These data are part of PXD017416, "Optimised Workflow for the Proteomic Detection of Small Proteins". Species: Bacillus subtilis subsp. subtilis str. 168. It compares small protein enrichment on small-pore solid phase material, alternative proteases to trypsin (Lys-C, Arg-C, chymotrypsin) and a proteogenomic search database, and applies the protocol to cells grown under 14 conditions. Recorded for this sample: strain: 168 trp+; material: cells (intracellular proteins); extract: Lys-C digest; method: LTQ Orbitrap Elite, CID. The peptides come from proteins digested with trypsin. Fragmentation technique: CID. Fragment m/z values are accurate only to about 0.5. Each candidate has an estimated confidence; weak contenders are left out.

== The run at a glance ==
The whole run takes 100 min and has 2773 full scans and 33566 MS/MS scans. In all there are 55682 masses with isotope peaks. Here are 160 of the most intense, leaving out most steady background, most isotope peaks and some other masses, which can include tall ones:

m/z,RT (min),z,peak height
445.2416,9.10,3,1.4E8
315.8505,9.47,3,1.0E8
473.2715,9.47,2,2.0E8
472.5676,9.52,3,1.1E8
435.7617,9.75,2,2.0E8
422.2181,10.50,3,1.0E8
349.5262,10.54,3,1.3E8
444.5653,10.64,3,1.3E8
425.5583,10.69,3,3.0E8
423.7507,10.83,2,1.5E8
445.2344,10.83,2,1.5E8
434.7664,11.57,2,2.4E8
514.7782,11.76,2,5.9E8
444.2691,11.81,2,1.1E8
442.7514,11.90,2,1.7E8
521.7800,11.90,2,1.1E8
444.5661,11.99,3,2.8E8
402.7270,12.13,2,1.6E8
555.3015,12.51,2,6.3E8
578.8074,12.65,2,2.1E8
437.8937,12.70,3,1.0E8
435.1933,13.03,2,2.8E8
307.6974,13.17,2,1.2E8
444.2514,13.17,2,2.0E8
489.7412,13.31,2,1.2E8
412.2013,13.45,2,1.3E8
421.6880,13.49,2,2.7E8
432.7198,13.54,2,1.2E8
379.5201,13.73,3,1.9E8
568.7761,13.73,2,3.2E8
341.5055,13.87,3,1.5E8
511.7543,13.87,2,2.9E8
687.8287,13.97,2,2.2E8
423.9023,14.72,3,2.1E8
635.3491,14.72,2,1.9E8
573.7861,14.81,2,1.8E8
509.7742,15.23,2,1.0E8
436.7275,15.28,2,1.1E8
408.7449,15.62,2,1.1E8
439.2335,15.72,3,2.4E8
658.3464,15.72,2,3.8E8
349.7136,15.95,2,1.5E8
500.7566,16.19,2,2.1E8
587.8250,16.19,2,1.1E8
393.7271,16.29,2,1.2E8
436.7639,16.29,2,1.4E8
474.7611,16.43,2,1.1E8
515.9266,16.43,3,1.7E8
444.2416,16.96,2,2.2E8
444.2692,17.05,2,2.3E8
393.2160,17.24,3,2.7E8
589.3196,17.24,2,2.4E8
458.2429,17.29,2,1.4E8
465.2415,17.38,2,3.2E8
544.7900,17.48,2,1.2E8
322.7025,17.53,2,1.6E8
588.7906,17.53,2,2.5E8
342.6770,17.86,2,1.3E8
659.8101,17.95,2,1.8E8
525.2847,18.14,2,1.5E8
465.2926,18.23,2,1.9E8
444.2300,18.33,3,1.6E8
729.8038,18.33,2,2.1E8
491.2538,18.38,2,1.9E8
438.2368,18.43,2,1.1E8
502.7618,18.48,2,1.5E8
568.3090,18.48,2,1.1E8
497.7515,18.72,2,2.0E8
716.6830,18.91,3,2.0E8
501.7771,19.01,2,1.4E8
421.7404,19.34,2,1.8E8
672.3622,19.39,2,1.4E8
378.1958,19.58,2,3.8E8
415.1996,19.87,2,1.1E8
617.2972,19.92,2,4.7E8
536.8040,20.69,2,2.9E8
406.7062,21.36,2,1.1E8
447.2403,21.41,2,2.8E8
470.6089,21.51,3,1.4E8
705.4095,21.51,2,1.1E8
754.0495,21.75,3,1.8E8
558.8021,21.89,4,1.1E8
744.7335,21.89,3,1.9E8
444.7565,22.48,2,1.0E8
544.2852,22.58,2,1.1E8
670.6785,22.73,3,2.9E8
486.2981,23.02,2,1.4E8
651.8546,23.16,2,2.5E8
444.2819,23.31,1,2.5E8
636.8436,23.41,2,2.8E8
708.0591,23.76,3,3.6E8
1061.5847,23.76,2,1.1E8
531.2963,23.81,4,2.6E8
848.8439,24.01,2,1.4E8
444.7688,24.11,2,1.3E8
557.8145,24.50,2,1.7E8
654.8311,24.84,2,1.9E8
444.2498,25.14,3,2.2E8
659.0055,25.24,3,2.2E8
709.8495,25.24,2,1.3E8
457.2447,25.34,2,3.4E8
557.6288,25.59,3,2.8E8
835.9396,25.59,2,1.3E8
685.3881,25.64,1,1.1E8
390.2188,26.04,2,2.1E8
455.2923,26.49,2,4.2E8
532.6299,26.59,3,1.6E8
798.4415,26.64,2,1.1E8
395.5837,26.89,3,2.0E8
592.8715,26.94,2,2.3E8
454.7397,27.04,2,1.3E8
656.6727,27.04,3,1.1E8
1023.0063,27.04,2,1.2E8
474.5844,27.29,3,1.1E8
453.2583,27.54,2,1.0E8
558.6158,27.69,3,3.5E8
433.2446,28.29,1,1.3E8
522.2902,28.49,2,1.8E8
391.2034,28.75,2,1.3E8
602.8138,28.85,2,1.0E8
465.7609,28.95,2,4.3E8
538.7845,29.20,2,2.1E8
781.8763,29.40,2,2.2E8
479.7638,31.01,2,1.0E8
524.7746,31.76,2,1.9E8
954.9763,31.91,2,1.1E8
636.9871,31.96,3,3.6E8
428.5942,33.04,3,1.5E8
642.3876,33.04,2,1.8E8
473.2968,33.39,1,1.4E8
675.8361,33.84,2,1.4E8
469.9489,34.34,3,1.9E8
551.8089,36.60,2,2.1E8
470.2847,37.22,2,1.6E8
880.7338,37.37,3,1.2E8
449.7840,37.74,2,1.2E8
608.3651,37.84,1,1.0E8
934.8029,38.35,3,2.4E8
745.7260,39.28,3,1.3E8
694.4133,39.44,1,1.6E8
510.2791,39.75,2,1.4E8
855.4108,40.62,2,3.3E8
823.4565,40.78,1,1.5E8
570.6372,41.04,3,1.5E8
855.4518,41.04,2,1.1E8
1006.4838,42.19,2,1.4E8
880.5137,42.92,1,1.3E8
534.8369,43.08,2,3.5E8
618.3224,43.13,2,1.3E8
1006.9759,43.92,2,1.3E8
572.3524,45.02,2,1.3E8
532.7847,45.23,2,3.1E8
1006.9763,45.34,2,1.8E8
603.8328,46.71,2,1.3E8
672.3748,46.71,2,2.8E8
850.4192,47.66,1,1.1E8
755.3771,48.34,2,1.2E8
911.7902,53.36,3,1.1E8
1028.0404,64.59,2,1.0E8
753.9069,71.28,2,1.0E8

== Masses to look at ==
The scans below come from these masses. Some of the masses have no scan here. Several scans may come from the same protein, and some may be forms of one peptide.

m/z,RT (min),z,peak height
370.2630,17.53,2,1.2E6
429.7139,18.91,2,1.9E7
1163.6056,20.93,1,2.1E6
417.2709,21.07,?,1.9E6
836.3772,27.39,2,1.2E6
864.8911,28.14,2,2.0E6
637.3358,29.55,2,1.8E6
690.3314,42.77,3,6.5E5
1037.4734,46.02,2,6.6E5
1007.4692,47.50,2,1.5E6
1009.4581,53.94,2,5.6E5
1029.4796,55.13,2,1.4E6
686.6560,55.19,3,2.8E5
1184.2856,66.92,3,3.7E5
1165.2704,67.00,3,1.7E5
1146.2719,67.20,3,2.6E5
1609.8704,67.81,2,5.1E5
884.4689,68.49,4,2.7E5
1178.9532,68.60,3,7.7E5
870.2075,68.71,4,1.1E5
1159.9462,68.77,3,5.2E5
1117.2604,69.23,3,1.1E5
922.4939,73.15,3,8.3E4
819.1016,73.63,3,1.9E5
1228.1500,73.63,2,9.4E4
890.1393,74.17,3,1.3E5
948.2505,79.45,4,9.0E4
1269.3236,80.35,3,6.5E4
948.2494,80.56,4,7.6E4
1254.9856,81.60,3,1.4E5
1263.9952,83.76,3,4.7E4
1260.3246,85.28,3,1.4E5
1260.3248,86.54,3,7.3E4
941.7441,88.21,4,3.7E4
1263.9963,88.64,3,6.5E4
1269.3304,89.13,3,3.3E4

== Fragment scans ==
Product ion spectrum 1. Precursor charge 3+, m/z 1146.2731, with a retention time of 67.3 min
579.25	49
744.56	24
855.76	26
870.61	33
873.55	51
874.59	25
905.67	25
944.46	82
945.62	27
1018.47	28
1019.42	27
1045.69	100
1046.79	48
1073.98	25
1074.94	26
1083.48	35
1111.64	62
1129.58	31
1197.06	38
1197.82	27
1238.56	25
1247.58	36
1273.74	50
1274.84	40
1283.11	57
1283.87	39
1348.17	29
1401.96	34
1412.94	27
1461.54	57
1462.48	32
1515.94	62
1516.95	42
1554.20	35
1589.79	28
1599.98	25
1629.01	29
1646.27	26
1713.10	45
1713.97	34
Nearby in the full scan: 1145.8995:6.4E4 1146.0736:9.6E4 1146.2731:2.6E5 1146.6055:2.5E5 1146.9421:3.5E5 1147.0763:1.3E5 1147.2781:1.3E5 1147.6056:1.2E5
Candidate sequences: {"AM(+15.99)RVPTPNVSLVDLVAELNQEVTAEEVNAALK": 0.90}
From: Glyceraldehyde-3-phosphate dehydrogenase 1 (gapA, P09124)
Fragment matches:
744.56,y7
873.55,y8
944.46,y9
1045.69,y10
1273.74,y12
1401.96,y13
1515.94,y14
1629.01,y15
1018.47,b19 2+
1197.06,b22 2+
1247.58,b23 2+
1283.11,b24 2+
1461.54,b27 2+
1554.20,b29 2+
1589.79,b30 2+
1646.27,b31 2+
1238.56,b23-H2O 2+
1073.98,y30 3+ or b20-H2O 2+
874.59,y8 iso1
945.62,y9 iso1
1046.79,y10 iso1
1274.84,y12 iso1
1516.95,y14 iso1

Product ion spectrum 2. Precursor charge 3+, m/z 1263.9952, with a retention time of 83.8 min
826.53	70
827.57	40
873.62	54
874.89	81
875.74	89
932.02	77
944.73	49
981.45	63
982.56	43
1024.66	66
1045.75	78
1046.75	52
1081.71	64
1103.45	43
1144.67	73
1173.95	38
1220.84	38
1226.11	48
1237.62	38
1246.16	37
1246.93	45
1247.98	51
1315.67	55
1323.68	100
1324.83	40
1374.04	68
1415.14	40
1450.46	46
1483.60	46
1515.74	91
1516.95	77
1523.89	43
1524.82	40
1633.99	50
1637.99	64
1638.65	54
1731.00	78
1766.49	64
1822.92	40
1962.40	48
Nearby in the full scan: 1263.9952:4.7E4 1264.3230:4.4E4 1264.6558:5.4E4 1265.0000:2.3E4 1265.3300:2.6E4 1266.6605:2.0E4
Candidate sequences: not identified

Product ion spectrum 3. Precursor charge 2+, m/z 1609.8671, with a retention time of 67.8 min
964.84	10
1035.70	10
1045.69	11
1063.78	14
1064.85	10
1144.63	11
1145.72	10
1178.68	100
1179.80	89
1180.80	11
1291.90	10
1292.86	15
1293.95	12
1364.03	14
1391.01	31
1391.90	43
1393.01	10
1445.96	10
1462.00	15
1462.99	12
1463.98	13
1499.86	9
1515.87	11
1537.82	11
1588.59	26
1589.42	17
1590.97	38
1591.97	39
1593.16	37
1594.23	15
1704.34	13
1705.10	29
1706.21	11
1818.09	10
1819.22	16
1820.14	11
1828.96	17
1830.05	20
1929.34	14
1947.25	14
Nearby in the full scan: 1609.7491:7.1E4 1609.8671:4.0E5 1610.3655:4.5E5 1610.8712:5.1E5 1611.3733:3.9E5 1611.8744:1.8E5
Candidate sequences: {"RVPTPNVSLVDLVAELNQEVTAEEVNAALK": 0.90}
From: Glyceraldehyde-3-phosphate dehydrogenase 1 (gapA, P09124)
Fragment matches:
1045.69,y10
1144.63,y11
1515.87,y14
1828.96,y17
1063.78,b10
1178.68,b11
1291.90,b12
1391.01,b13
1462.00,b14
1590.97,b15
1704.34,b16
1818.09,b17
1035.70,a10
964.84,b9 or y18 2+
1064.85,b10 iso1
1145.72,y11 iso1
1179.80,b11 iso1
1462.99,b14 iso1
1591.97,b15 iso1
1830.05,y17 iso1

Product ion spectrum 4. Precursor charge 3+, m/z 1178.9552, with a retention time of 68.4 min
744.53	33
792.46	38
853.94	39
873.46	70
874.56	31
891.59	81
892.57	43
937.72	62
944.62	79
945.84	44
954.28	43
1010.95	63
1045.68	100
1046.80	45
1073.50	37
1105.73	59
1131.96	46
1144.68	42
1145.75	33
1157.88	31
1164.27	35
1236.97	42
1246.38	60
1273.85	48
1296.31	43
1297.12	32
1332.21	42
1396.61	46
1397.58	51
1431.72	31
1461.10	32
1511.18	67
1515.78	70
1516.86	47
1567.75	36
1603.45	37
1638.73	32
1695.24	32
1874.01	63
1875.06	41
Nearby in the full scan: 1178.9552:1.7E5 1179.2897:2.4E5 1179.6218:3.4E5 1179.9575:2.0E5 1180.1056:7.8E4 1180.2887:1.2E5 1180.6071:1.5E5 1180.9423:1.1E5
Compared with scan 3, this peptide measures about 316.12 Da heavier. Shared peaks include scan 3's y10, y11 and y14.
Candidate sequences: {"GGAMRVPTPNVSLVDLVAELNQEVTAEEVNAALK": 0.90}
From: Glyceraldehyde-3-phosphate dehydrogenase 1 (gapA, P09124)
Fragment matches:
744.53,y7
873.46,y8
944.62,y9
1045.68,y10
1144.68,y11
1273.85,y12
1515.78,y14
853.94,b17 2+
954.28,b19 2+
1010.95,b20 2+
1131.96,b22 2+
1296.31,b25 2+
1396.61,b27 2+
1461.10,b28 2+
1567.75,b30 2+
1638.73,b32 2+
1695.24,b33 2+
874.56,y8 iso1
1046.80,y10 iso1
1145.75,y11 iso1
1516.86,y14 iso1

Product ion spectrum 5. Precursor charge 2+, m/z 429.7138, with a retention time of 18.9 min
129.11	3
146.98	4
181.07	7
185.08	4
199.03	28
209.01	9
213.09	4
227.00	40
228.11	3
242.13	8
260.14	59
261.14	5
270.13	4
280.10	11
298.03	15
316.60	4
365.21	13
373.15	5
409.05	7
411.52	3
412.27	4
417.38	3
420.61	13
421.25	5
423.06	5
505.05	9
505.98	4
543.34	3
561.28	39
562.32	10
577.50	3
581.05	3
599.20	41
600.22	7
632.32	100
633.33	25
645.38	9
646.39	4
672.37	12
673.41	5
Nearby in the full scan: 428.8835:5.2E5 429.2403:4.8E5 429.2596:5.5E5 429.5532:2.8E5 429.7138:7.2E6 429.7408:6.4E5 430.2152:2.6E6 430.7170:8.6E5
Candidate sequences: {"(+26.02)-EAAEGDLK": 0.75}
From: Glyceraldehyde-3-phosphate dehydrogenase 1 (gapA, P09124), if the peptide is right
Fragment matches:
146.98,y1
260.14,y2
561.28,y5
632.32,y6
316.60,y6 2+
227.00,b2
298.03,b3
599.20,b6
129.11,y1-H2O
242.13,y2-H2O
209.01,b2-H2O
280.10,b3-H2O
409.05,b4-H2O
199.03,a2
270.13,a3
420.61,precursor-H2O 2+
562.32,y5 iso1
600.22,b6 iso1
633.33,y6 iso1

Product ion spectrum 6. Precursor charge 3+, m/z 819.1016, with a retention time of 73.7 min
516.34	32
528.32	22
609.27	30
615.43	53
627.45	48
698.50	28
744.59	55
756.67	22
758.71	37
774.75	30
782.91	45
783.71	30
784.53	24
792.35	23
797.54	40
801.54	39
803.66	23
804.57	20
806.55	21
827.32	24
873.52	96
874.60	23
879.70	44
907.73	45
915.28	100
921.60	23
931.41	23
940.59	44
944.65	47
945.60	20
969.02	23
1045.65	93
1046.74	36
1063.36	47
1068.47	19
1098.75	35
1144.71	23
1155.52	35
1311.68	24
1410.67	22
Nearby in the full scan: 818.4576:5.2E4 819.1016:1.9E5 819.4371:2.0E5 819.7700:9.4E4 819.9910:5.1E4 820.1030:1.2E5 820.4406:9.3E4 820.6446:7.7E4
Compared with scan 3, this peptide measures about 763.44 Da lighter. Shared peaks include scan 3's y10 and y11. Shifted by that mass: scan 3's b12 to 528.32 (b5 here), b13 to 627.45 (b6 here), b14 to 698.50 (b7 here), b16 to 940.59 (b9 here).
Candidate sequences: {"SLVDLVAELNQEVTAEEVNAALK": 0.99}
From: Glyceraldehyde-3-phosphate dehydrogenase 1 (gapA, P09124)
Fragment matches:
516.34,y5
615.43,y6
744.59,y7
873.52,y8
944.65,y9
1045.65,y10
1144.71,y11
758.71,y14 2+
879.70,y16 2+
915.28,y17 2+
528.32,b5
627.45,b6
698.50,b7
940.59,b9
1311.68,b12
1410.67,b13
756.67,b14 2+
792.35,b15 2+
1063.36,b20 2+
1098.75,b21 2+
1155.52,b22 2+
874.60,y8 iso1
945.60,y9 iso1
1046.74,y10 iso1

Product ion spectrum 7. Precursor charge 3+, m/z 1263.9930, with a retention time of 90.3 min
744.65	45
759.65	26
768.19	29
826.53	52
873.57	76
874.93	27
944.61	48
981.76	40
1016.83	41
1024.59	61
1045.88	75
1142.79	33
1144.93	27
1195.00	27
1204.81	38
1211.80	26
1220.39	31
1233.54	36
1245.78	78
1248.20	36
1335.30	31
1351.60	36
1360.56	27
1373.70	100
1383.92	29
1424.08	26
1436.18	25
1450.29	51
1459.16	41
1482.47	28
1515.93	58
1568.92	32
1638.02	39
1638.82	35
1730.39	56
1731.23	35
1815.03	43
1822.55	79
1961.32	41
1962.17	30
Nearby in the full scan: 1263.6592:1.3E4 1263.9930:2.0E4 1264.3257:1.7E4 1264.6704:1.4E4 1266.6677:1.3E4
Candidate sequences: {"(+27.99)-LNGGAMRVPTPNVSLVDLVAELNQEVTAEEVNAALK": 0.20, "LNGGAMRVPT(+27.99)PNVSLVDLVAELNQEVTAEEVNAALK": 0.10, "LNGGAMRVPTPNVS(+27.99)LVDLVAELNQEVTAEEVNAALK": 0.05}
From: Glyceraldehyde-3-phosphate dehydrogenase 1 (gapA, P09124), if the peptide is right
Fragment matches under the best match:
744.65,y7
873.57,y8
944.61,y9
1045.88,y10
1144.93,y11
1515.93,y14
1482.47,y28 2+
981.76,b19 2+
1195.00,b23 2+
1373.70,b26 2+
1424.08,b27 2+
1459.16,b28 2+
1638.02,b31 2+
1730.39,b33 2+
1822.55,b35 2+
759.65,b15-H2O 2+

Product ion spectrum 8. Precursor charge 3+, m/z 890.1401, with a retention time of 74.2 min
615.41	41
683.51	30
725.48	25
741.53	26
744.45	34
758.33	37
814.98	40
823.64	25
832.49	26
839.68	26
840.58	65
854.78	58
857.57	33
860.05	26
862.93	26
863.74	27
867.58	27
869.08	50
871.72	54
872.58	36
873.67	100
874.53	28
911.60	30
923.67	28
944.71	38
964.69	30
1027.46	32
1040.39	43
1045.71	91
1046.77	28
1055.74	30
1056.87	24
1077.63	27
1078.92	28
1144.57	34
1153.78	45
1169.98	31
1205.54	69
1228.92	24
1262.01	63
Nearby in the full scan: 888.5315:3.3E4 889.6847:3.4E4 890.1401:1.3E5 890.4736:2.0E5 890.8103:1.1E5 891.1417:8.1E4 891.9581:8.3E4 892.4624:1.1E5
Against scan 6, this peptide measures about 213.12 Da heavier. The peaks in common include that scan's y6, y7, y8, y9, y10, y11 and y14 2+. Shifted by that mass, divided by the ion's charge: that scan's b5 to 741.53 (b7 here), b6 to 840.58 (b8 here), b7 to 911.60 (b9 here), b9 to 1153.78 (b11 here), b14 2+ to 862.93 (b16 2+ here).
Candidate sequences: {"NVSLVDLVAELNQEVTAEEVNAALK": 0.99}
From: Glyceraldehyde-3-phosphate dehydrogenase 1 (gapA, P09124)
Fragment matches:
615.41,y6
744.45,y7
873.67,y8
944.71,y9
1045.71,y10
1144.57,y11
758.33,y14 2+
814.98,y15 2+
964.69,y18 2+
1078.92,y20 2+
741.53,b7
840.58,b8
911.60,b9
1153.78,b11
862.93,b16 2+
1027.46,b19 2+
1169.98,b22 2+
1205.54,b23 2+
1262.01,b24 2+
823.64,b8-NH3
874.53,y8 iso1
1046.77,y10 iso1

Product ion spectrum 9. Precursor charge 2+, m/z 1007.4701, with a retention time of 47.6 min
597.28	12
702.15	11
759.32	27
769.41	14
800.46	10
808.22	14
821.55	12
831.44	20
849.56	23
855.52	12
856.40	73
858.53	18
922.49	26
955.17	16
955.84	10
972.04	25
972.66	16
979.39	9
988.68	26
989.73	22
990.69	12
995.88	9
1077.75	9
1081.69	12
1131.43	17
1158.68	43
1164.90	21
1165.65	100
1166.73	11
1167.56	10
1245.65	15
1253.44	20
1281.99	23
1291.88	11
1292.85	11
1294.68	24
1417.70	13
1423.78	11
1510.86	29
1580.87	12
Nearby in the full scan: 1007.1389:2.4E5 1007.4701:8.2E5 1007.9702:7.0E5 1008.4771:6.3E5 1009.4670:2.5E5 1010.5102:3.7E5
Candidate sequences: {"GILGYSEEPLVSGDYN(+0.98)GN(+0.98)K": 0.95}
From: Glyceraldehyde-3-phosphate dehydrogenase 1 (gapA, P09124)
Fragment matches:
597.28,y5
769.41,y7
856.40,y8
1165.65,y11
1294.68,y12
1423.78,y13
1510.86,y14
922.49,y17 2+
849.56,b8
1158.68,b11
1245.65,b12
1417.70,b14
1580.87,b15
831.44,b8-H2O
821.55,a8
1166.73,y11 iso1

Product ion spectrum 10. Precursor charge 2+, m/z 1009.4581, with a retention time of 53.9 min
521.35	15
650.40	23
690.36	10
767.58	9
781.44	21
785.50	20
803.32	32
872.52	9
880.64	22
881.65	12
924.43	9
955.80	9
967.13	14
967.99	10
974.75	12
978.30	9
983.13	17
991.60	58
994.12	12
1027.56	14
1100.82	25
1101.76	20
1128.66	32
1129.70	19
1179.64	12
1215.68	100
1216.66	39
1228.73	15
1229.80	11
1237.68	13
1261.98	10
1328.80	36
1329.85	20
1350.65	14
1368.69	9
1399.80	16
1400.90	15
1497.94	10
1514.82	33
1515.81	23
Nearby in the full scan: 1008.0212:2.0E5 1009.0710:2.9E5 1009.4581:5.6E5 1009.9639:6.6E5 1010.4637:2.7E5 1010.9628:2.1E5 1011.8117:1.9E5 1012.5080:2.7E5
Candidate sequences: {"N(+0.98)SSTIDALSTM(+15.99)VMEGSMVK": 0.95}
From: Glyceraldehyde-3-phosphate dehydrogenase 1 (gapA, P09124)
Fragment matches:
521.35,y5
650.40,y6
781.44,y7
880.64,y8
1027.56,y9
1128.66,y10
1215.68,y11
1328.80,y12
1399.80,y13
1514.82,y14
690.36,b7
803.32,b8
991.60,b10
1237.68,b12
1368.69,b13
785.50,b8-H2O
872.52,b9-H2O
1350.65,b13-H2O
881.65,y8 iso1
1129.70,y10 iso1
1216.66,y11 iso1
1329.85,y12 iso1
1400.90,y13 iso1
1515.81,y14 iso1

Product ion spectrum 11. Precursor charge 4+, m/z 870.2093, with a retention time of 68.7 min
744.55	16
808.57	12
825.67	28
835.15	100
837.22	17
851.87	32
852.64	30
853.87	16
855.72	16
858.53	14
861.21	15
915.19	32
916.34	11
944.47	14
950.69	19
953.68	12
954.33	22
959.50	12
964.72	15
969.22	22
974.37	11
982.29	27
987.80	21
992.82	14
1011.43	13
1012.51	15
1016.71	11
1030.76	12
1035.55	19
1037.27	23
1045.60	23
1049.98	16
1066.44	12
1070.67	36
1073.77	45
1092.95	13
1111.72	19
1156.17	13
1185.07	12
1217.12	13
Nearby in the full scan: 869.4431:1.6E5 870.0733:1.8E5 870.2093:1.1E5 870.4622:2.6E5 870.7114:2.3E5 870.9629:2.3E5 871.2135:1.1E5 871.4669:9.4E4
Relative to scan 4, the neutral mass is about 57.04 Da lighter. The peaks in common include that scan's y7, y9 and y10. Moved by the same mass, divided by the ion's charge: scan 4's b17 2+ to 825.67 (b16 2+ here), b20 2+ to 982.29 (b19 2+ here).
Candidate sequences: {"GAMRVPTPNVSLVDLVAELNQEVTAEEVNAALK": 0.85}
From: Glyceraldehyde-3-phosphate dehydrogenase 1 (gapA, P09124)
Fragment matches:
744.55,y7
944.47,y9
1045.60,y10
915.19,y17 2+
964.72,y18 2+
1073.77,y30 3+
825.67,b16 2+
861.21,b17 2+
982.29,b19 2+
1217.12,b23 2+

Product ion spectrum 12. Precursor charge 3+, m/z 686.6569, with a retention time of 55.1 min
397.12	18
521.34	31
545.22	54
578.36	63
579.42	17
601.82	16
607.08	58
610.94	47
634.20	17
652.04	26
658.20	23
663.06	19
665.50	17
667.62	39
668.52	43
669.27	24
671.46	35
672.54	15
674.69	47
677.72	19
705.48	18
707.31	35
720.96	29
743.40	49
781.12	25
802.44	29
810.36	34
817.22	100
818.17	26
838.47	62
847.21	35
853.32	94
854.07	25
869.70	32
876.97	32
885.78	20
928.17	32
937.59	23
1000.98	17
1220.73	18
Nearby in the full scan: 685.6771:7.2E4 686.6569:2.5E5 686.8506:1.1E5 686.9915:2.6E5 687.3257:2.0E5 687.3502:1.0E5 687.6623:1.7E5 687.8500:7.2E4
Candidate sequences: {"NSSTIDALSTMVMEGSM(+57.02)VK": 0.35}
From: Glyceraldehyde-3-phosphate dehydrogenase 1 (gapA, P09124), if the peptide is right
Fragment matches:
521.34,y4
578.36,y5
707.31,y6
838.47,y7
937.59,y8
720.96,y13 2+
885.78,y16 2+
802.44,b8
1220.73,b12
610.94,b12 2+
601.82,b12-H2O 2+
667.62,b13-H2O 2+
579.42,y5 iso1

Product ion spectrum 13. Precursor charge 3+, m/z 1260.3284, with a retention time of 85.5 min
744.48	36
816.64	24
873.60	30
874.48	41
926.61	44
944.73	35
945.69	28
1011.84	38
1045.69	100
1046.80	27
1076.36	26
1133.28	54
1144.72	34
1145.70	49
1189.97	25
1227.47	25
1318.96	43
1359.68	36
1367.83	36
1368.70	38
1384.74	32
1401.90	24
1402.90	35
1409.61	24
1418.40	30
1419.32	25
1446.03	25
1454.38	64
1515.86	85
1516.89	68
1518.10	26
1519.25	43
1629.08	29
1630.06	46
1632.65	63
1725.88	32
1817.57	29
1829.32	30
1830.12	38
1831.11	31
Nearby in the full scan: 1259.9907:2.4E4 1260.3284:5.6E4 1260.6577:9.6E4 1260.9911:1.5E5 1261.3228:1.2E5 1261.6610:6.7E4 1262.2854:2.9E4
Compared with scan 1, this peptide measures about 342.17 Da heavier. Recurring here: scan 1's y7, y8, y9, y10, y13, y14 and y15. Shifted by that mass, divided by the ion's charge: scan 1's b19 2+ to 1189.97 (b23 2+ here), b22 2+ to 1367.83 (b26 2+ here), b23 2+ to 1418.40 (b27 2+ here), b27 2+ to 1632.65 (b31 2+ here).
Candidate sequences: {"LN(+0.98)GGAM(+15.99)RVPTPNVSLVDLVAELNQEVTAEEVNAALK": 0.70, "LNGGAM(+15.99)RVPTPN(+0.98)VSLVDLVAELNQEVTAEEVNAALK": 0.10, "LNGGAM(+15.99)R(+0.98)VPTPNVSLVDLVAELNQEVTAEEVNAALK": 0.05}
From: Glyceraldehyde-3-phosphate dehydrogenase 1 (gapA, P09124)
Fragment matches under the best match:
744.48,y7
873.60,y8
944.73,y9
1045.69,y10
1144.72,y11
1401.90,y13
1515.86,y14
1629.08,y15
816.64,b8
926.61,b18 2+
1011.84,b20 2+
1076.36,b21 2+
1189.97,b23 2+
1367.83,b26 2+
1418.40,b27 2+
1632.65,b31 2+
1409.61,b27-H2O 2+ or b27-NH3 2+
1046.80,y10 iso1
1516.89,y14 iso1

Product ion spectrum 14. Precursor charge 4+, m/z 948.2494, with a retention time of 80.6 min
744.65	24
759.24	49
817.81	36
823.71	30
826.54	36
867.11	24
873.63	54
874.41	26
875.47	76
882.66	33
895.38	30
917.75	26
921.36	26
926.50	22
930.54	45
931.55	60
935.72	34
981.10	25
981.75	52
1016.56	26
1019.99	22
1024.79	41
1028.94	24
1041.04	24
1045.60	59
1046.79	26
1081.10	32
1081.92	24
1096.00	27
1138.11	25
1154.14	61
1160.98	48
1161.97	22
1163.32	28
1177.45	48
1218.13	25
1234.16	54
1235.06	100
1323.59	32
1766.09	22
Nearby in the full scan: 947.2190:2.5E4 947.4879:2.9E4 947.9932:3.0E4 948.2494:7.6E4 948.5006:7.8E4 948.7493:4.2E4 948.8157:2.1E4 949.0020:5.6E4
Candidate sequences: no confident match

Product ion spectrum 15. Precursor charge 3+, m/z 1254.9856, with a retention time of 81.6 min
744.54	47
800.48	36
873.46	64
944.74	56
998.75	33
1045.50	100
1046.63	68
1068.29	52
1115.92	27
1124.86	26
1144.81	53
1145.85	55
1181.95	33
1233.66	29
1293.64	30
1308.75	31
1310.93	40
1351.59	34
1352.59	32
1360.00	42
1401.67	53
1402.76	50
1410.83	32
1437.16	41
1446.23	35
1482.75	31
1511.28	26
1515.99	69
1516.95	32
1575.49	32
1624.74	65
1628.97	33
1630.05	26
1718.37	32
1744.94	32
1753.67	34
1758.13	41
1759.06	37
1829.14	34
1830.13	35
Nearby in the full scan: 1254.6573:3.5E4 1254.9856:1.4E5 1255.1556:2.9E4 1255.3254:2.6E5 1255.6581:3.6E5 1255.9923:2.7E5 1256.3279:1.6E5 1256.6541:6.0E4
Candidate sequences: {"LN(+0.98)GGAMRVPTPNVSLVDLVAELNQEVTAEEVNAALK": 0.25, "LNGGAMR(+0.98)VPTPNVSLVDLVAELNQEVTAEEVNAALK": 0.10}
From: Glyceraldehyde-3-phosphate dehydrogenase 1 (gapA, P09124), if the peptide is right
Fragment matches under the best match:
744.54,y7
873.46,y8
944.74,y9
1045.50,y10
1144.81,y11
1401.67,y13
1515.99,y14
1628.97,y15
1758.13,y16
1829.14,y17
1482.75,y28 2+
800.48,b8
998.75,b10
1308.75,b13
1068.29,b21 2+
1124.86,b22 2+
1181.95,b23 2+
1360.00,b26 2+
1446.23,b28 2+
1624.74,b31 2+
1115.92,b22-H2O 2+
1046.63,y10 iso1
1402.76,y13 iso1
1516.95,y14 iso1
1630.05,y15 iso1
1759.06,y16 iso1
1830.13,y17 iso1

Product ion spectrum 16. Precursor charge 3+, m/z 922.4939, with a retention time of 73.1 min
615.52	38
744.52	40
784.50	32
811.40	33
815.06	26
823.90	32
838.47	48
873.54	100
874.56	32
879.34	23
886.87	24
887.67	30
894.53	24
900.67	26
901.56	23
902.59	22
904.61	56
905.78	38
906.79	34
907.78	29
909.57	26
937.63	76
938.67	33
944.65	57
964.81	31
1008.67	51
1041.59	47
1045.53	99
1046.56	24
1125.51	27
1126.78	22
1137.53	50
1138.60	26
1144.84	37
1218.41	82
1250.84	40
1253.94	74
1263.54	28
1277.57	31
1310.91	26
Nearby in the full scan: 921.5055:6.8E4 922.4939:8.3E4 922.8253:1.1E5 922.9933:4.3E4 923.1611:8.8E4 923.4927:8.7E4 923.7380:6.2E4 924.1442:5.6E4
Compared with scan 8, the neutral mass is about 97.06 Da heavier. Shared peaks include that scan's y6, y7, y8, y9, y10, y11, y15 2+ and y18 2+. Moved by the same mass, divided by the ion's charge: that scan's b7 to 838.47 (b8 here), b8 to 937.63 (b9 here), b9 to 1008.67 (b10 here), b11 to 1250.84 (b12 here), b22 2+ to 1218.41 (b23 2+ here).
Candidate sequences: {"PNVSLVDLVAELNQEVTAEEVNAALK": 0.90}
From: Glyceraldehyde-3-phosphate dehydrogenase 1 (gapA, P09124)
Fragment matches:
615.52,y6
744.52,y7
873.54,y8
944.65,y9
1045.53,y10
1144.84,y11
815.06,y15 2+
879.34,y16 2+
964.81,y18 2+
838.47,b8
937.63,b9
1008.67,b10
1137.53,b11
1250.84,b12
811.40,b15 2+
1125.51,b21 2+
1218.41,b23 2+
1253.94,b24 2+
1126.78,y11-H2O
909.57,a9
874.56,y8 iso1
938.67,b9 iso1
1046.56,y10 iso1
1138.60,b11 iso1

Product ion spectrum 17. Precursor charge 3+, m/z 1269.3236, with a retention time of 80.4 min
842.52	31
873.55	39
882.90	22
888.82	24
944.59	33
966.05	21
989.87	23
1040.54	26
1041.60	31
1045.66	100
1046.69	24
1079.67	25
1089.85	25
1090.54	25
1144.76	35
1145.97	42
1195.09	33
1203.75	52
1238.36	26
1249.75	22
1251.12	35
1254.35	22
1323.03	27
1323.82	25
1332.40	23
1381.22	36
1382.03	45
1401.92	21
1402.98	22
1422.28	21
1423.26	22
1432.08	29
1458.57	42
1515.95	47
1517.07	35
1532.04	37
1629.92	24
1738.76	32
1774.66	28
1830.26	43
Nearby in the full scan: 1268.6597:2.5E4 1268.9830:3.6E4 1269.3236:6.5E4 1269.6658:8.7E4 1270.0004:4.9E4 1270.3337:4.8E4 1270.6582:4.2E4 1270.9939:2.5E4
Candidate sequences: unknown

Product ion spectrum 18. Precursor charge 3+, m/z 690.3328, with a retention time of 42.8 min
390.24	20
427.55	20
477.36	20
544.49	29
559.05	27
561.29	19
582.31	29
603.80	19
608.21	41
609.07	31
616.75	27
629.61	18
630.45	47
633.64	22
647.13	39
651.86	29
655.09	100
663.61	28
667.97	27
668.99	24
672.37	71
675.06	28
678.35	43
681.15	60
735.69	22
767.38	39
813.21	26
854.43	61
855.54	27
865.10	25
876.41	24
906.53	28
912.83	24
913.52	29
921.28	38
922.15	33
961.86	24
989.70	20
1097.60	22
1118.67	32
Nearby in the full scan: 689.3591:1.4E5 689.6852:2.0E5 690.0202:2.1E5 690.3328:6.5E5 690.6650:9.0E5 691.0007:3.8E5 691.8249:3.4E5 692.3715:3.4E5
Candidate sequences: {"(+57.02)-GILGYSEEPLVSGDYNGNK": 0.35}
From: Glyceraldehyde-3-phosphate dehydrogenase 1 (gapA, P09124), if the peptide is right
Fragment matches:
767.38,y7
854.43,y8
477.36,y9 2+
582.31,y11 2+
647.13,y12 2+
865.10,y16 2+
921.28,y17 2+
561.29,b5
906.53,b8
559.05,b10 2+
608.21,b11 2+
651.86,b12 2+
876.41,b16 2+
961.86,b18 2+
630.45,b6-H2O
855.54,y8 iso1

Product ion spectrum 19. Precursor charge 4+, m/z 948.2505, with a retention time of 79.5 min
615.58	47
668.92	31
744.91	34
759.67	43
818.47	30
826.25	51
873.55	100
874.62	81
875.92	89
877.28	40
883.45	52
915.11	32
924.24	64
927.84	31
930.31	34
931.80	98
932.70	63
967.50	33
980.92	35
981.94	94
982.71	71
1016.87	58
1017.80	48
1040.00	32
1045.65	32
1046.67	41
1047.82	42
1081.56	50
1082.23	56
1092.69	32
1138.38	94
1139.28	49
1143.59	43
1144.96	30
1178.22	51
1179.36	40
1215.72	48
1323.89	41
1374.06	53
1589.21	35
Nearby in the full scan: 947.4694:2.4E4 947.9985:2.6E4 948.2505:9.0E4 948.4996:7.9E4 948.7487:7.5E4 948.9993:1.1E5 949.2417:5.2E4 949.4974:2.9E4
Candidate sequences: no confident match

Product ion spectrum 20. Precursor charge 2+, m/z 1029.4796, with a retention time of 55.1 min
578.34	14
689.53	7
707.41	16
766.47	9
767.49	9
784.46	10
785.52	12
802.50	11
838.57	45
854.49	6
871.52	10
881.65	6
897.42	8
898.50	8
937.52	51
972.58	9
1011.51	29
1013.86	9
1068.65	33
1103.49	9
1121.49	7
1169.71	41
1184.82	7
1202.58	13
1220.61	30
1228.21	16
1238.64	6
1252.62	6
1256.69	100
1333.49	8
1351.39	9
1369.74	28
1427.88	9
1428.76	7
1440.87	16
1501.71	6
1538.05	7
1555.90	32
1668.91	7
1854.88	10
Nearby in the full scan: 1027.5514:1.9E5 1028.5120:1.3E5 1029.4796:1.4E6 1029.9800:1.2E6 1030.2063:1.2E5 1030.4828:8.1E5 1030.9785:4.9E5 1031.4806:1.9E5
Candidate sequences: {"NSSTIDALSTMVMEGSM(+57.02)VK": 0.55, "NSSTIDALSTMVME(+57.02)GSMVK": 0.10}
From: Glyceraldehyde-3-phosphate dehydrogenase 1 (gapA, P09124), if the peptide is right
Fragment matches under the best match:
578.34,y5
707.41,y6
838.57,y7
937.52,y8
1068.65,y9
1169.71,y10
1256.69,y11
1369.74,y12
1440.87,y13
1555.90,y14
1668.91,y15
802.50,b8
1121.49,b11
1220.61,b12
1238.64,y11-H2O
784.46,b8-H2O
785.52,b8-NH3
871.52,b9-H2O
1103.49,b11-H2O
1202.58,b12-H2O
1333.49,b13-H2O
972.58,b10-H2O or y18 2+

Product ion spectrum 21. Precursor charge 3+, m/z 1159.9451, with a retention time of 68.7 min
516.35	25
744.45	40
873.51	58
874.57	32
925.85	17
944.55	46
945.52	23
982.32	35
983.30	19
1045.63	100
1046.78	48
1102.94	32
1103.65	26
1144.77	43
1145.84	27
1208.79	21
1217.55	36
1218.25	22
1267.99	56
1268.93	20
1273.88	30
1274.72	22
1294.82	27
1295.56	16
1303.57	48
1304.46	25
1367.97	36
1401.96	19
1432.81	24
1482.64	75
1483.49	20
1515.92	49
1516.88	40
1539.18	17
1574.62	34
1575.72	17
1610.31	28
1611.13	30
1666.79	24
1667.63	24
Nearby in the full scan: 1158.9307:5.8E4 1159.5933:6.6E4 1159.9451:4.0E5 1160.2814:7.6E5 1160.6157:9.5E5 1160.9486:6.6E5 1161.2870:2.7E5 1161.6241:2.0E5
Same neutral mass as scan 11, at another charge and at about the same time. The peaks in common include scan 11's b19 2+, b23 2+, y7, y9 and y10.
Candidate sequences: {"GAMRVPTPNVSLVDLVAELNQEVTAEEVNAALK": 0.90}
From: Glyceraldehyde-3-phosphate dehydrogenase 1 (gapA, P09124)
Fragment matches:
516.35,y5
744.45,y7
873.51,y8
944.55,y9
1045.63,y10
1144.77,y11
1273.88,y12
1401.96,y13
1515.92,y14
1482.64,y28 2+
925.85,b18 2+
982.32,b19 2+
1102.94,b21 2+
1217.55,b23 2+
1267.99,b24 2+
1303.57,b25 2+
1367.97,b26 2+
1539.18,b29 2+
1574.62,b30 2+
1610.31,y30 2+ or b31 2+
874.57,y8 iso1
945.52,y9 iso1
1046.78,y10 iso1
1145.84,y11 iso1
1274.72,y12 iso1
1516.88,y14 iso1

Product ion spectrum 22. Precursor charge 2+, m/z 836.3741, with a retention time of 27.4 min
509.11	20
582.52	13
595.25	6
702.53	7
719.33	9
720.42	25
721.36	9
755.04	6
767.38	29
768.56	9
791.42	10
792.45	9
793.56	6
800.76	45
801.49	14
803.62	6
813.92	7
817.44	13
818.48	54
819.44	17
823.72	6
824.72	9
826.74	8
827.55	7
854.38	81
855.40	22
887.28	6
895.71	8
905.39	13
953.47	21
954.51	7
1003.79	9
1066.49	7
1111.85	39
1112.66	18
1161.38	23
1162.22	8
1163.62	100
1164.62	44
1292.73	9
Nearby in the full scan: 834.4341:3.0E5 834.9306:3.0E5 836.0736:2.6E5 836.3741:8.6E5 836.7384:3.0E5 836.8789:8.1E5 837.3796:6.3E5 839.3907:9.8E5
Candidate sequences: {"YSEEPLVSGDYNGNK": 0.99}
From: Glyceraldehyde-3-phosphate dehydrogenase 1 (gapA, P09124)
Fragment matches:
595.25,y5
767.38,y7
854.38,y8
953.47,y9
1066.49,y10
1163.62,y11
582.52,y11 2+
1292.73,y12
755.04,y14 2+
509.11,b4
719.33,b6
818.48,b7
905.39,b8
702.53,y13-H2O 2+
768.56,y7 iso1
819.44,b7 iso1
855.40,y8 iso1
954.51,y9 iso1
1164.62,y11 iso1

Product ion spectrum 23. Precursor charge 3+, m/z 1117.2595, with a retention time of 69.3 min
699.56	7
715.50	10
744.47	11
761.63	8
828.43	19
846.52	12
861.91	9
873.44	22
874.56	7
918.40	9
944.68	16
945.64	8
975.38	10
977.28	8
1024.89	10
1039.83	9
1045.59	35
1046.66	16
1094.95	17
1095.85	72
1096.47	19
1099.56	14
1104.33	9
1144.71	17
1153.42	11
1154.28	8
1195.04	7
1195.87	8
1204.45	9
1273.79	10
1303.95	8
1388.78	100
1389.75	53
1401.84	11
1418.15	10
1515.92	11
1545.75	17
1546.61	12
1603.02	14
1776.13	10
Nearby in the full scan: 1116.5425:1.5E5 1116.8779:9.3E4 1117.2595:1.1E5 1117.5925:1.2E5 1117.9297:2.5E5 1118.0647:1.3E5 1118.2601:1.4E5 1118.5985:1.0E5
Relative to scan 11, this peptide measures about 128.05 Da lighter. Shared peaks include scan 11's y7, y9 and y10. Shifted by that mass, divided by the ion's charge: scan 11's b16 2+ to 761.63 (b14 2+ here), b19 2+ to 918.40 (b17 2+ here), b23 2+ to 1153.42 (b21 2+ here).
Candidate sequences: {"MRVPTPNVSLVDLVAELNQEVTAEEVNAALK": 0.90}
From: Glyceraldehyde-3-phosphate dehydrogenase 1 (gapA, P09124)
Fragment matches:
744.47,y7
873.44,y8
944.68,y9
1045.59,y10
1144.71,y11
1273.79,y12
1401.84,y13
1515.92,y14
1095.85,b10
761.63,b14 2+
861.91,b16 2+
918.40,b17 2+
975.38,b18 2+
1153.42,b21 2+
1303.95,b24 2+
1418.15,b26 2+
1545.75,b29 2+
1094.95,b20-H2O 2+
874.56,y8 iso1
945.64,y9 iso1
1046.66,y10 iso1

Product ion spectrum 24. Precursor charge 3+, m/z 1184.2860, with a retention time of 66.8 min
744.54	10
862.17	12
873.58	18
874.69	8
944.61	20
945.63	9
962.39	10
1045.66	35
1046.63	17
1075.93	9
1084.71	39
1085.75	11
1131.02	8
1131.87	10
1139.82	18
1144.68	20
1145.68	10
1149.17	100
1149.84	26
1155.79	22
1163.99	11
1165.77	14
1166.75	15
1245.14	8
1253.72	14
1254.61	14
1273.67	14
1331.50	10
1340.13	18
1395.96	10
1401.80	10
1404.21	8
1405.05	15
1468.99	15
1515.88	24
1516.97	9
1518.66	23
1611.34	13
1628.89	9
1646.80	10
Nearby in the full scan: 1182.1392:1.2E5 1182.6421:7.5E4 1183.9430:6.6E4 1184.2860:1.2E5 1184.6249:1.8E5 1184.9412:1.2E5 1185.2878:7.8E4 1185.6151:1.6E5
Compared with scan 4, the neutral mass is about 15.99 Da heavier. The peaks in common include that scan's y7, y8, y9, y10, y11, y12 and y14. Shifted by that mass, divided by the ion's charge: that scan's b17 2+ to 862.17, b19 2+ to 962.39, b22 2+ to 1139.82, b27 2+ to 1404.21, b28 2+ to 1468.99.
Candidate sequences: {"GGAM(+15.99)RVPTPNVSLVDLVAELNQEVTAEEVNAALK": 0.90}
From: Glyceraldehyde-3-phosphate dehydrogenase 1 (gapA, P09124)
Fragment matches:
744.54,y7
873.58,y8
944.61,y9
1045.66,y10
1144.68,y11
1273.67,y12
1401.80,y13
1515.88,y14
1628.89,y15
862.17,b17 2+
962.39,b19 2+
1075.93,b21 2+
1139.82,b22 2+
1253.72,b24 2+
1340.13,b26 2+
1404.21,b27 2+
1468.99,b28 2+
1518.66,b29 2+
1646.80,b32 2+
1166.75,b12-NH3
1165.77,b12-H2O or y33 3+
874.69,y8 iso1
945.63,y9 iso1
1046.63,y10 iso1
1145.68,y11 iso1
1516.97,y14 iso1

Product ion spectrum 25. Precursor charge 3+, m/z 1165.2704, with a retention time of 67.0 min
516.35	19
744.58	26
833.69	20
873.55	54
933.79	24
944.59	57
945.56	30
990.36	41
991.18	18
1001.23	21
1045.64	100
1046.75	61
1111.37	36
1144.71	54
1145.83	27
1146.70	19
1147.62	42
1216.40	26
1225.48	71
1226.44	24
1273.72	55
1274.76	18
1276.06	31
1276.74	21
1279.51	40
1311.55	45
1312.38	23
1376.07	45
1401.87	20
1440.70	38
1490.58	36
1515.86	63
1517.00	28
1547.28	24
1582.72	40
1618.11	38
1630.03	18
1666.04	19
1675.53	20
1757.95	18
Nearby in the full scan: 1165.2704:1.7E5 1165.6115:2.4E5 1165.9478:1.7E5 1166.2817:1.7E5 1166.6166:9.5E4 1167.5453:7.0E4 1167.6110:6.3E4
Relative to scan 21, this peptide measures about 15.98 Da heavier. Recurring here: that scan's y7, y8, y9, y10, y11, y12, y13 and y14. Moved by the same mass, divided by the ion's charge: scan 21's b18 2+ to 933.79, b19 2+ to 990.36, b21 2+ to 1111.37, b23 2+ to 1225.48, b24 2+ to 1276.06.
Candidate sequences: {"GAM(+15.99)RVPTPNVSLVDLVAELNQEVTAEEVNAALK": 0.90}
From: Glyceraldehyde-3-phosphate dehydrogenase 1 (gapA, P09124)
Fragment matches:
516.35,y5
744.58,y7
873.55,y8
944.59,y9
1045.64,y10
1144.71,y11
1273.72,y12
1401.87,y13
1515.86,y14
1757.95,y16
1666.04,b16
833.69,b16 2+
933.79,b18 2+
990.36,b19 2+
1111.37,b21 2+
1225.48,b23 2+
1276.06,b24 2+
1311.55,b25 2+
1376.07,b26 2+
1440.70,b27 2+
1547.28,b29 2+
1582.72,b30 2+
1618.11,b31 2+
1216.40,b23-H2O 2+
945.56,y9 iso1
1046.75,y10 iso1
1145.83,y11 iso1
1274.76,y12 iso1
1517.00,y14 iso1

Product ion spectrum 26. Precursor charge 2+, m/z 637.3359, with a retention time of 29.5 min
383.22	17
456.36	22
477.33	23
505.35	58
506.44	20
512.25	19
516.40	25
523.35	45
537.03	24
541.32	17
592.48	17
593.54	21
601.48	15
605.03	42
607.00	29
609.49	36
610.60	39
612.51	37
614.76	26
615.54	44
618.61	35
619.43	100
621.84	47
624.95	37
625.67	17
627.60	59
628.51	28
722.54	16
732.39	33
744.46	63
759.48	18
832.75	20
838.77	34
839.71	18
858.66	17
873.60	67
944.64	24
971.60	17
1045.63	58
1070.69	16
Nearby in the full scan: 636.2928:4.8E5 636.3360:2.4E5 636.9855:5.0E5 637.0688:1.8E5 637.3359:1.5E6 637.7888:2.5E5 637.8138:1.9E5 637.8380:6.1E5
Against scan 6, this peptide measures about 1181.63 Da lighter. Recurring here: scan 6's y5, y6, y7, y8, y9 and y10.
Candidate sequences: {"EVTAEEVNAALK": 0.99}
From: Glyceraldehyde-3-phosphate dehydrogenase 1 (gapA, P09124)
Fragment matches:
516.40,y5
615.54,y6
744.46,y7
873.60,y8
944.64,y9
1045.63,y10
523.35,y10 2+
383.22,b4-H2O
512.25,b5-H2O

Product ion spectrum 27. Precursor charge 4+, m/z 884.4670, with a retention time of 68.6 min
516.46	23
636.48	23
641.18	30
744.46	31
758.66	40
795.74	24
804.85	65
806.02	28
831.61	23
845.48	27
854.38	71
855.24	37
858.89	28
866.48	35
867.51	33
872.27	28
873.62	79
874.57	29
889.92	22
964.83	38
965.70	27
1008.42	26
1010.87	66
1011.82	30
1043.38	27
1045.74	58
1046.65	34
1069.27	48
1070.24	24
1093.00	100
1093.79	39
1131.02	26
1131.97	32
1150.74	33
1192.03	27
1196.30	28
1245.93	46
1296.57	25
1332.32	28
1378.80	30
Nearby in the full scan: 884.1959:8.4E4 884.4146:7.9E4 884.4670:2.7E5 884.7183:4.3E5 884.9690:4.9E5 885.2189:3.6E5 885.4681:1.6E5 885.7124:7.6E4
The same neutral mass as scan 4, in a different charge state and at about the same time. Shared peaks include that scan's b17 2+, b20 2+, b22 2+, b25 2+, y7, y8 and y10.
Candidate sequences: {"GGAMRVPTPNVSLVDLVAELNQEVTAEEVNAALK": 0.90}
From: Glyceraldehyde-3-phosphate dehydrogenase 1 (gapA, P09124)
Fragment matches:
516.46,y5
744.46,y7
873.62,y8
1045.74,y10
758.66,y14 2+
964.83,y18 2+
641.18,b13 2+
804.85,b16 2+
854.38,b17 2+
889.92,b18 2+
1010.87,b20 2+
1131.97,b22 2+
1196.30,b23 2+
1245.93,b24 2+
1296.57,b25 2+
874.57,y8 iso1
1046.65,y10 iso1

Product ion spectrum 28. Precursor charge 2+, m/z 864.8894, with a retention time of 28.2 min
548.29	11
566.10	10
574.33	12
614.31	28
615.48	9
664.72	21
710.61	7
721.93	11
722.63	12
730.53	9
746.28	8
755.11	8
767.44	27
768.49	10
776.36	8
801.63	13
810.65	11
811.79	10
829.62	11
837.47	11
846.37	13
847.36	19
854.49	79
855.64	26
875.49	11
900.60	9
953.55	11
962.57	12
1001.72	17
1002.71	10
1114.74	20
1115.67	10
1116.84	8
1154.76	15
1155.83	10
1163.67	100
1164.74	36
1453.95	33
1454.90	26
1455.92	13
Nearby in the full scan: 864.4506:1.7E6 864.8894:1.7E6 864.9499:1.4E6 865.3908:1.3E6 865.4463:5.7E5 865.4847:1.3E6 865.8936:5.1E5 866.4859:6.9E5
Compared with scan 22, the neutral mass is about 57.03 Da heavier. Recurring here: scan 22's y7, y8, y9, y11 and y14 2+. Shifted by that mass: that scan's b6 to 776.36 (b7 here), b7 to 875.49 (b8 here), b8 to 962.57 (b9 here).
Candidate sequences: {"GYSEEPLVSGDYNGNK": 0.90}
From: Glyceraldehyde-3-phosphate dehydrogenase 1 (gapA, P09124)
Fragment matches:
710.61,y6
767.44,y7
854.49,y8
953.55,y9
1163.67,y11
755.11,y14 2+
776.36,b7
875.49,b8
962.57,b9
837.47,y8-NH3
548.29,b5-H2O
768.49,y7 iso1
855.64,y8 iso1
1164.74,y11 iso1

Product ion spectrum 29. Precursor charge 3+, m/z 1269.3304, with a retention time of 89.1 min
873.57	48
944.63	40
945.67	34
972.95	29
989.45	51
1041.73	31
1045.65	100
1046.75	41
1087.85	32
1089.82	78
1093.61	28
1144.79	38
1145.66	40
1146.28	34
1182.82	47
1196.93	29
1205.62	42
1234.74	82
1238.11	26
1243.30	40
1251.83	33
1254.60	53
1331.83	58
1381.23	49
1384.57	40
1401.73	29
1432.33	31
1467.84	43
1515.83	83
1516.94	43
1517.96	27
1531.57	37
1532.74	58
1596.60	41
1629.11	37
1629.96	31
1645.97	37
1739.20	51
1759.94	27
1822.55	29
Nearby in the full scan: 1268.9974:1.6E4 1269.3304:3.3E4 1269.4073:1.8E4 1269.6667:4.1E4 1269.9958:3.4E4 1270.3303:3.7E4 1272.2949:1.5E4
Candidate sequences: not identified

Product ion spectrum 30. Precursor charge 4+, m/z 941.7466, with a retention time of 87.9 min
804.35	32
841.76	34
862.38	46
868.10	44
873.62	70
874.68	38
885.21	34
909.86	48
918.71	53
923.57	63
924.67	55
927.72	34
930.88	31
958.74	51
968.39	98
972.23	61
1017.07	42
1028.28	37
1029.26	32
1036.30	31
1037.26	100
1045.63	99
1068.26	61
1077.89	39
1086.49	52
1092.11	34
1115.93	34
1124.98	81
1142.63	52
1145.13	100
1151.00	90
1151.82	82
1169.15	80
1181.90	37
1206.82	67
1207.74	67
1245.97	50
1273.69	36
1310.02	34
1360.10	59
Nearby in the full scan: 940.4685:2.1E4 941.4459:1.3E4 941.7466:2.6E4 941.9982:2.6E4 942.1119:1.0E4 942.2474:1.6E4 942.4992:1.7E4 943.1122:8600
Candidate sequences: {"LN(+0.98)GGAMRVPTPNVSLVDLVAELNQEVTAEEVNAALK picked at isotope +1": 0.50}
From: Glyceraldehyde-3-phosphate dehydrogenase 1 (gapA, P09124), if the peptide is right
Fragment matches:
873.62,y8
1045.63,y10
1273.69,y12
918.71,b18 2+
968.39,b19 2+
1068.26,b21 2+
1124.98,b22 2+
1181.90,b23 2+
1245.97,b24 2+
1360.10,b26 2+
874.68,y8 iso1

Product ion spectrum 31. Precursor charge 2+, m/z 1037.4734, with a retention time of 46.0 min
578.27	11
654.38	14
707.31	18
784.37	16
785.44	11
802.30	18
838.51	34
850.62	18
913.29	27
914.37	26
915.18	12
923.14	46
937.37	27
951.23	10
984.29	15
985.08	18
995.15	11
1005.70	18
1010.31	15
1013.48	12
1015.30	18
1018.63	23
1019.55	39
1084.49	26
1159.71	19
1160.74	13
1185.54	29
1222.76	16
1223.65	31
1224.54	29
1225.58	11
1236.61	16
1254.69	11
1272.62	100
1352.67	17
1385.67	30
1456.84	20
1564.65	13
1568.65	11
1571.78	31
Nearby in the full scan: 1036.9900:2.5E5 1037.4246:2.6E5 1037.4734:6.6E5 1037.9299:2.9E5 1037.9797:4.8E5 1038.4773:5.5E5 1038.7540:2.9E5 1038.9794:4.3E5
Candidate sequences: {"NSSTIDALSTM(+15.99)VMEGSM(+57.02)VK": 0.60, "NSSTIDALSTM(+15.99)VME(+57.02)GSMVK": 0.05}
From: Glyceraldehyde-3-phosphate dehydrogenase 1 (gapA, P09124), if the peptide is right
Fragment matches under the best match:
578.27,y5
707.31,y6
838.51,y7
937.37,y8
1084.49,y9
1185.54,y10
1272.62,y11
1385.67,y12
1456.84,y13
1571.78,y14
802.30,b8
1236.61,b12
784.37,b8-H2O

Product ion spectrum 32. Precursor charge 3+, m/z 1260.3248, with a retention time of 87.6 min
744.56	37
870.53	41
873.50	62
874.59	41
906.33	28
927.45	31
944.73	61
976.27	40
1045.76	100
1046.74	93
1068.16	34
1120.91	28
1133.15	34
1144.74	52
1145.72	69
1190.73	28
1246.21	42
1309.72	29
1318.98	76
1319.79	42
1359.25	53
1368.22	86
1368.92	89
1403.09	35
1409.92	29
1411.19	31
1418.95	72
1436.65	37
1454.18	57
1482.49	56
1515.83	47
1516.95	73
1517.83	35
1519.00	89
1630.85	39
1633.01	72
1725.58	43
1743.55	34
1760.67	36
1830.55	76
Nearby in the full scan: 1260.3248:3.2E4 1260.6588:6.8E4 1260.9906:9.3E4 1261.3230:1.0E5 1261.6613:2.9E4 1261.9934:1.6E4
Candidate sequences: {"LN(+0.98)GGAM(+15.99)RVPTPNVSLVDLVAELNQEVTAEEVNAALK": 0.45, "LNGGAM(+15.99)RVPTPNVSLVDLVAELNQEVTAEEVNAALK picked at isotope +1": 0.25, "LNGGAM(+15.99)RVPTPN(+0.98)VSLVDLVAELNQEVTAEEVNAALK": 0.05}
From: Glyceraldehyde-3-phosphate dehydrogenase 1 (gapA, P09124), if the peptide is right
Fragment matches under the best match:
744.56,y7
873.50,y8
944.73,y9
1045.76,y10
1144.74,y11
1515.83,y14
1482.49,y28 2+
976.27,b19 2+
1454.18,b28 2+
1760.67,b34 2+
906.33,y17-H2O 2+
874.59,y8 iso1

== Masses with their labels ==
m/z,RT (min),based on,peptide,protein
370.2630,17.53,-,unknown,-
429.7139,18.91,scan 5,(+26.02)-EAAEGDLK (uncertain),"gapA, if the peptide is right"
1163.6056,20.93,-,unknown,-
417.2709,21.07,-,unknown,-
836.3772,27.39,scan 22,YSEEPLVSGDYNGNK,gapA
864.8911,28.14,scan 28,GYSEEPLVSGDYNGNK,gapA
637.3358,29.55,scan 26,EVTAEEVNAALK,gapA
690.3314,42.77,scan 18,(+57.02)-GILGYSEEPLVSGDYNGNK (only a guess),"gapA, if the peptide is right"
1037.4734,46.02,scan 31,NSSTIDALSTM(+15.99)VMEGSM(+57.02)VK (uncertain),"gapA, if the peptide is right"
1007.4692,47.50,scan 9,GILGYSEEPLVSGDYN(+0.98)GN(+0.98)K,gapA
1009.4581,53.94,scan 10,N(+0.98)SSTIDALSTM(+15.99)VMEGSMVK,gapA
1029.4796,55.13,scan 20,NSSTIDALSTMVMEGSM(+57.02)VK (uncertain),"gapA, if the peptide is right"
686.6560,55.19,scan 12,NSSTIDALSTMVMEGSM(+57.02)VK (only a guess),"gapA, if the peptide is right"
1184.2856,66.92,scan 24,GGAM(+15.99)RVPTPNVSLVDLVAELNQEVTAEEVNAALK,gapA
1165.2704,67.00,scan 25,GAM(+15.99)RVPTPNVSLVDLVAELNQEVTAEEVNAALK,gapA
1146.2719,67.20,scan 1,AM(+15.99)RVPTPNVSLVDLVAELNQEVTAEEVNAALK,gapA
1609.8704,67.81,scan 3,RVPTPNVSLVDLVAELNQEVTAEEVNAALK,gapA
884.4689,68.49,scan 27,GGAMRVPTPNVSLVDLVAELNQEVTAEEVNAALK,gapA
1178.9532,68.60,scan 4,GGAMRVPTPNVSLVDLVAELNQEVTAEEVNAALK,gapA
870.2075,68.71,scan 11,GAMRVPTPNVSLVDLVAELNQEVTAEEVNAALK,gapA
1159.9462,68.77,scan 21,GAMRVPTPNVSLVDLVAELNQEVTAEEVNAALK,gapA
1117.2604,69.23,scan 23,MRVPTPNVSLVDLVAELNQEVTAEEVNAALK,gapA
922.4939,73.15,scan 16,PNVSLVDLVAELNQEVTAEEVNAALK,gapA
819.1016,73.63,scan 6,SLVDLVAELNQEVTAEEVNAALK,gapA
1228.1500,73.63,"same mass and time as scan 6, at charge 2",SLVDLVAELNQEVTAEEVNAALK,gapA
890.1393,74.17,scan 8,NVSLVDLVAELNQEVTAEEVNAALK,gapA
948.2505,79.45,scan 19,unknown,-
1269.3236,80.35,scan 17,unknown,-
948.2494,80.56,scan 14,unknown,-
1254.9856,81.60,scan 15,LN(+0.98)GGAMRVPTPNVSLVDLVAELNQEVTAEEVNAALK (only a guess),"gapA, if the peptide is right"
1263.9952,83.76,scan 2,unknown,-
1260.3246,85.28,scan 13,LN(+0.98)GGAM(+15.99)RVPTPNVSLVDLVAELNQEVTAEEVNAALK (site uncertain),gapA
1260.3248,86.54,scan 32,LN(+0.98)GGAM(+15.99)RVPTPNVSLVDLVAELNQEVTAEEVNAALK (only a guess),"gapA, if the peptide is right"
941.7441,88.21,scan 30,LN(+0.98)GGAMRVPTPNVSLVDLVAELNQEVTAEEVNAALK picked at isotope +1 (only a guess),"gapA, if the peptide is right"
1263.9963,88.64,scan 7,(+27.99)-LNGGAMRVPTPNVSLVDLVAELNQEVTAEEVNAALK (only a guess),"gapA, if the peptide is right"
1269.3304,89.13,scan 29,unknown,-

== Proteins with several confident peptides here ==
- Scans 1, 3, 4, 6, 8, 9, 10, 11, 13, 16, 21, 22, 23, 24, 25, 26, 27 and 28: 14 peptides of Glyceraldehyde-3-phosphate dehydrogenase 1 (gapA, P09124). These scans cover residues 227-262 and 271-308 of its 335 residues. Scans 5, 7, 12, 15, 18, 20, 30, 31 and 32 may belong here too.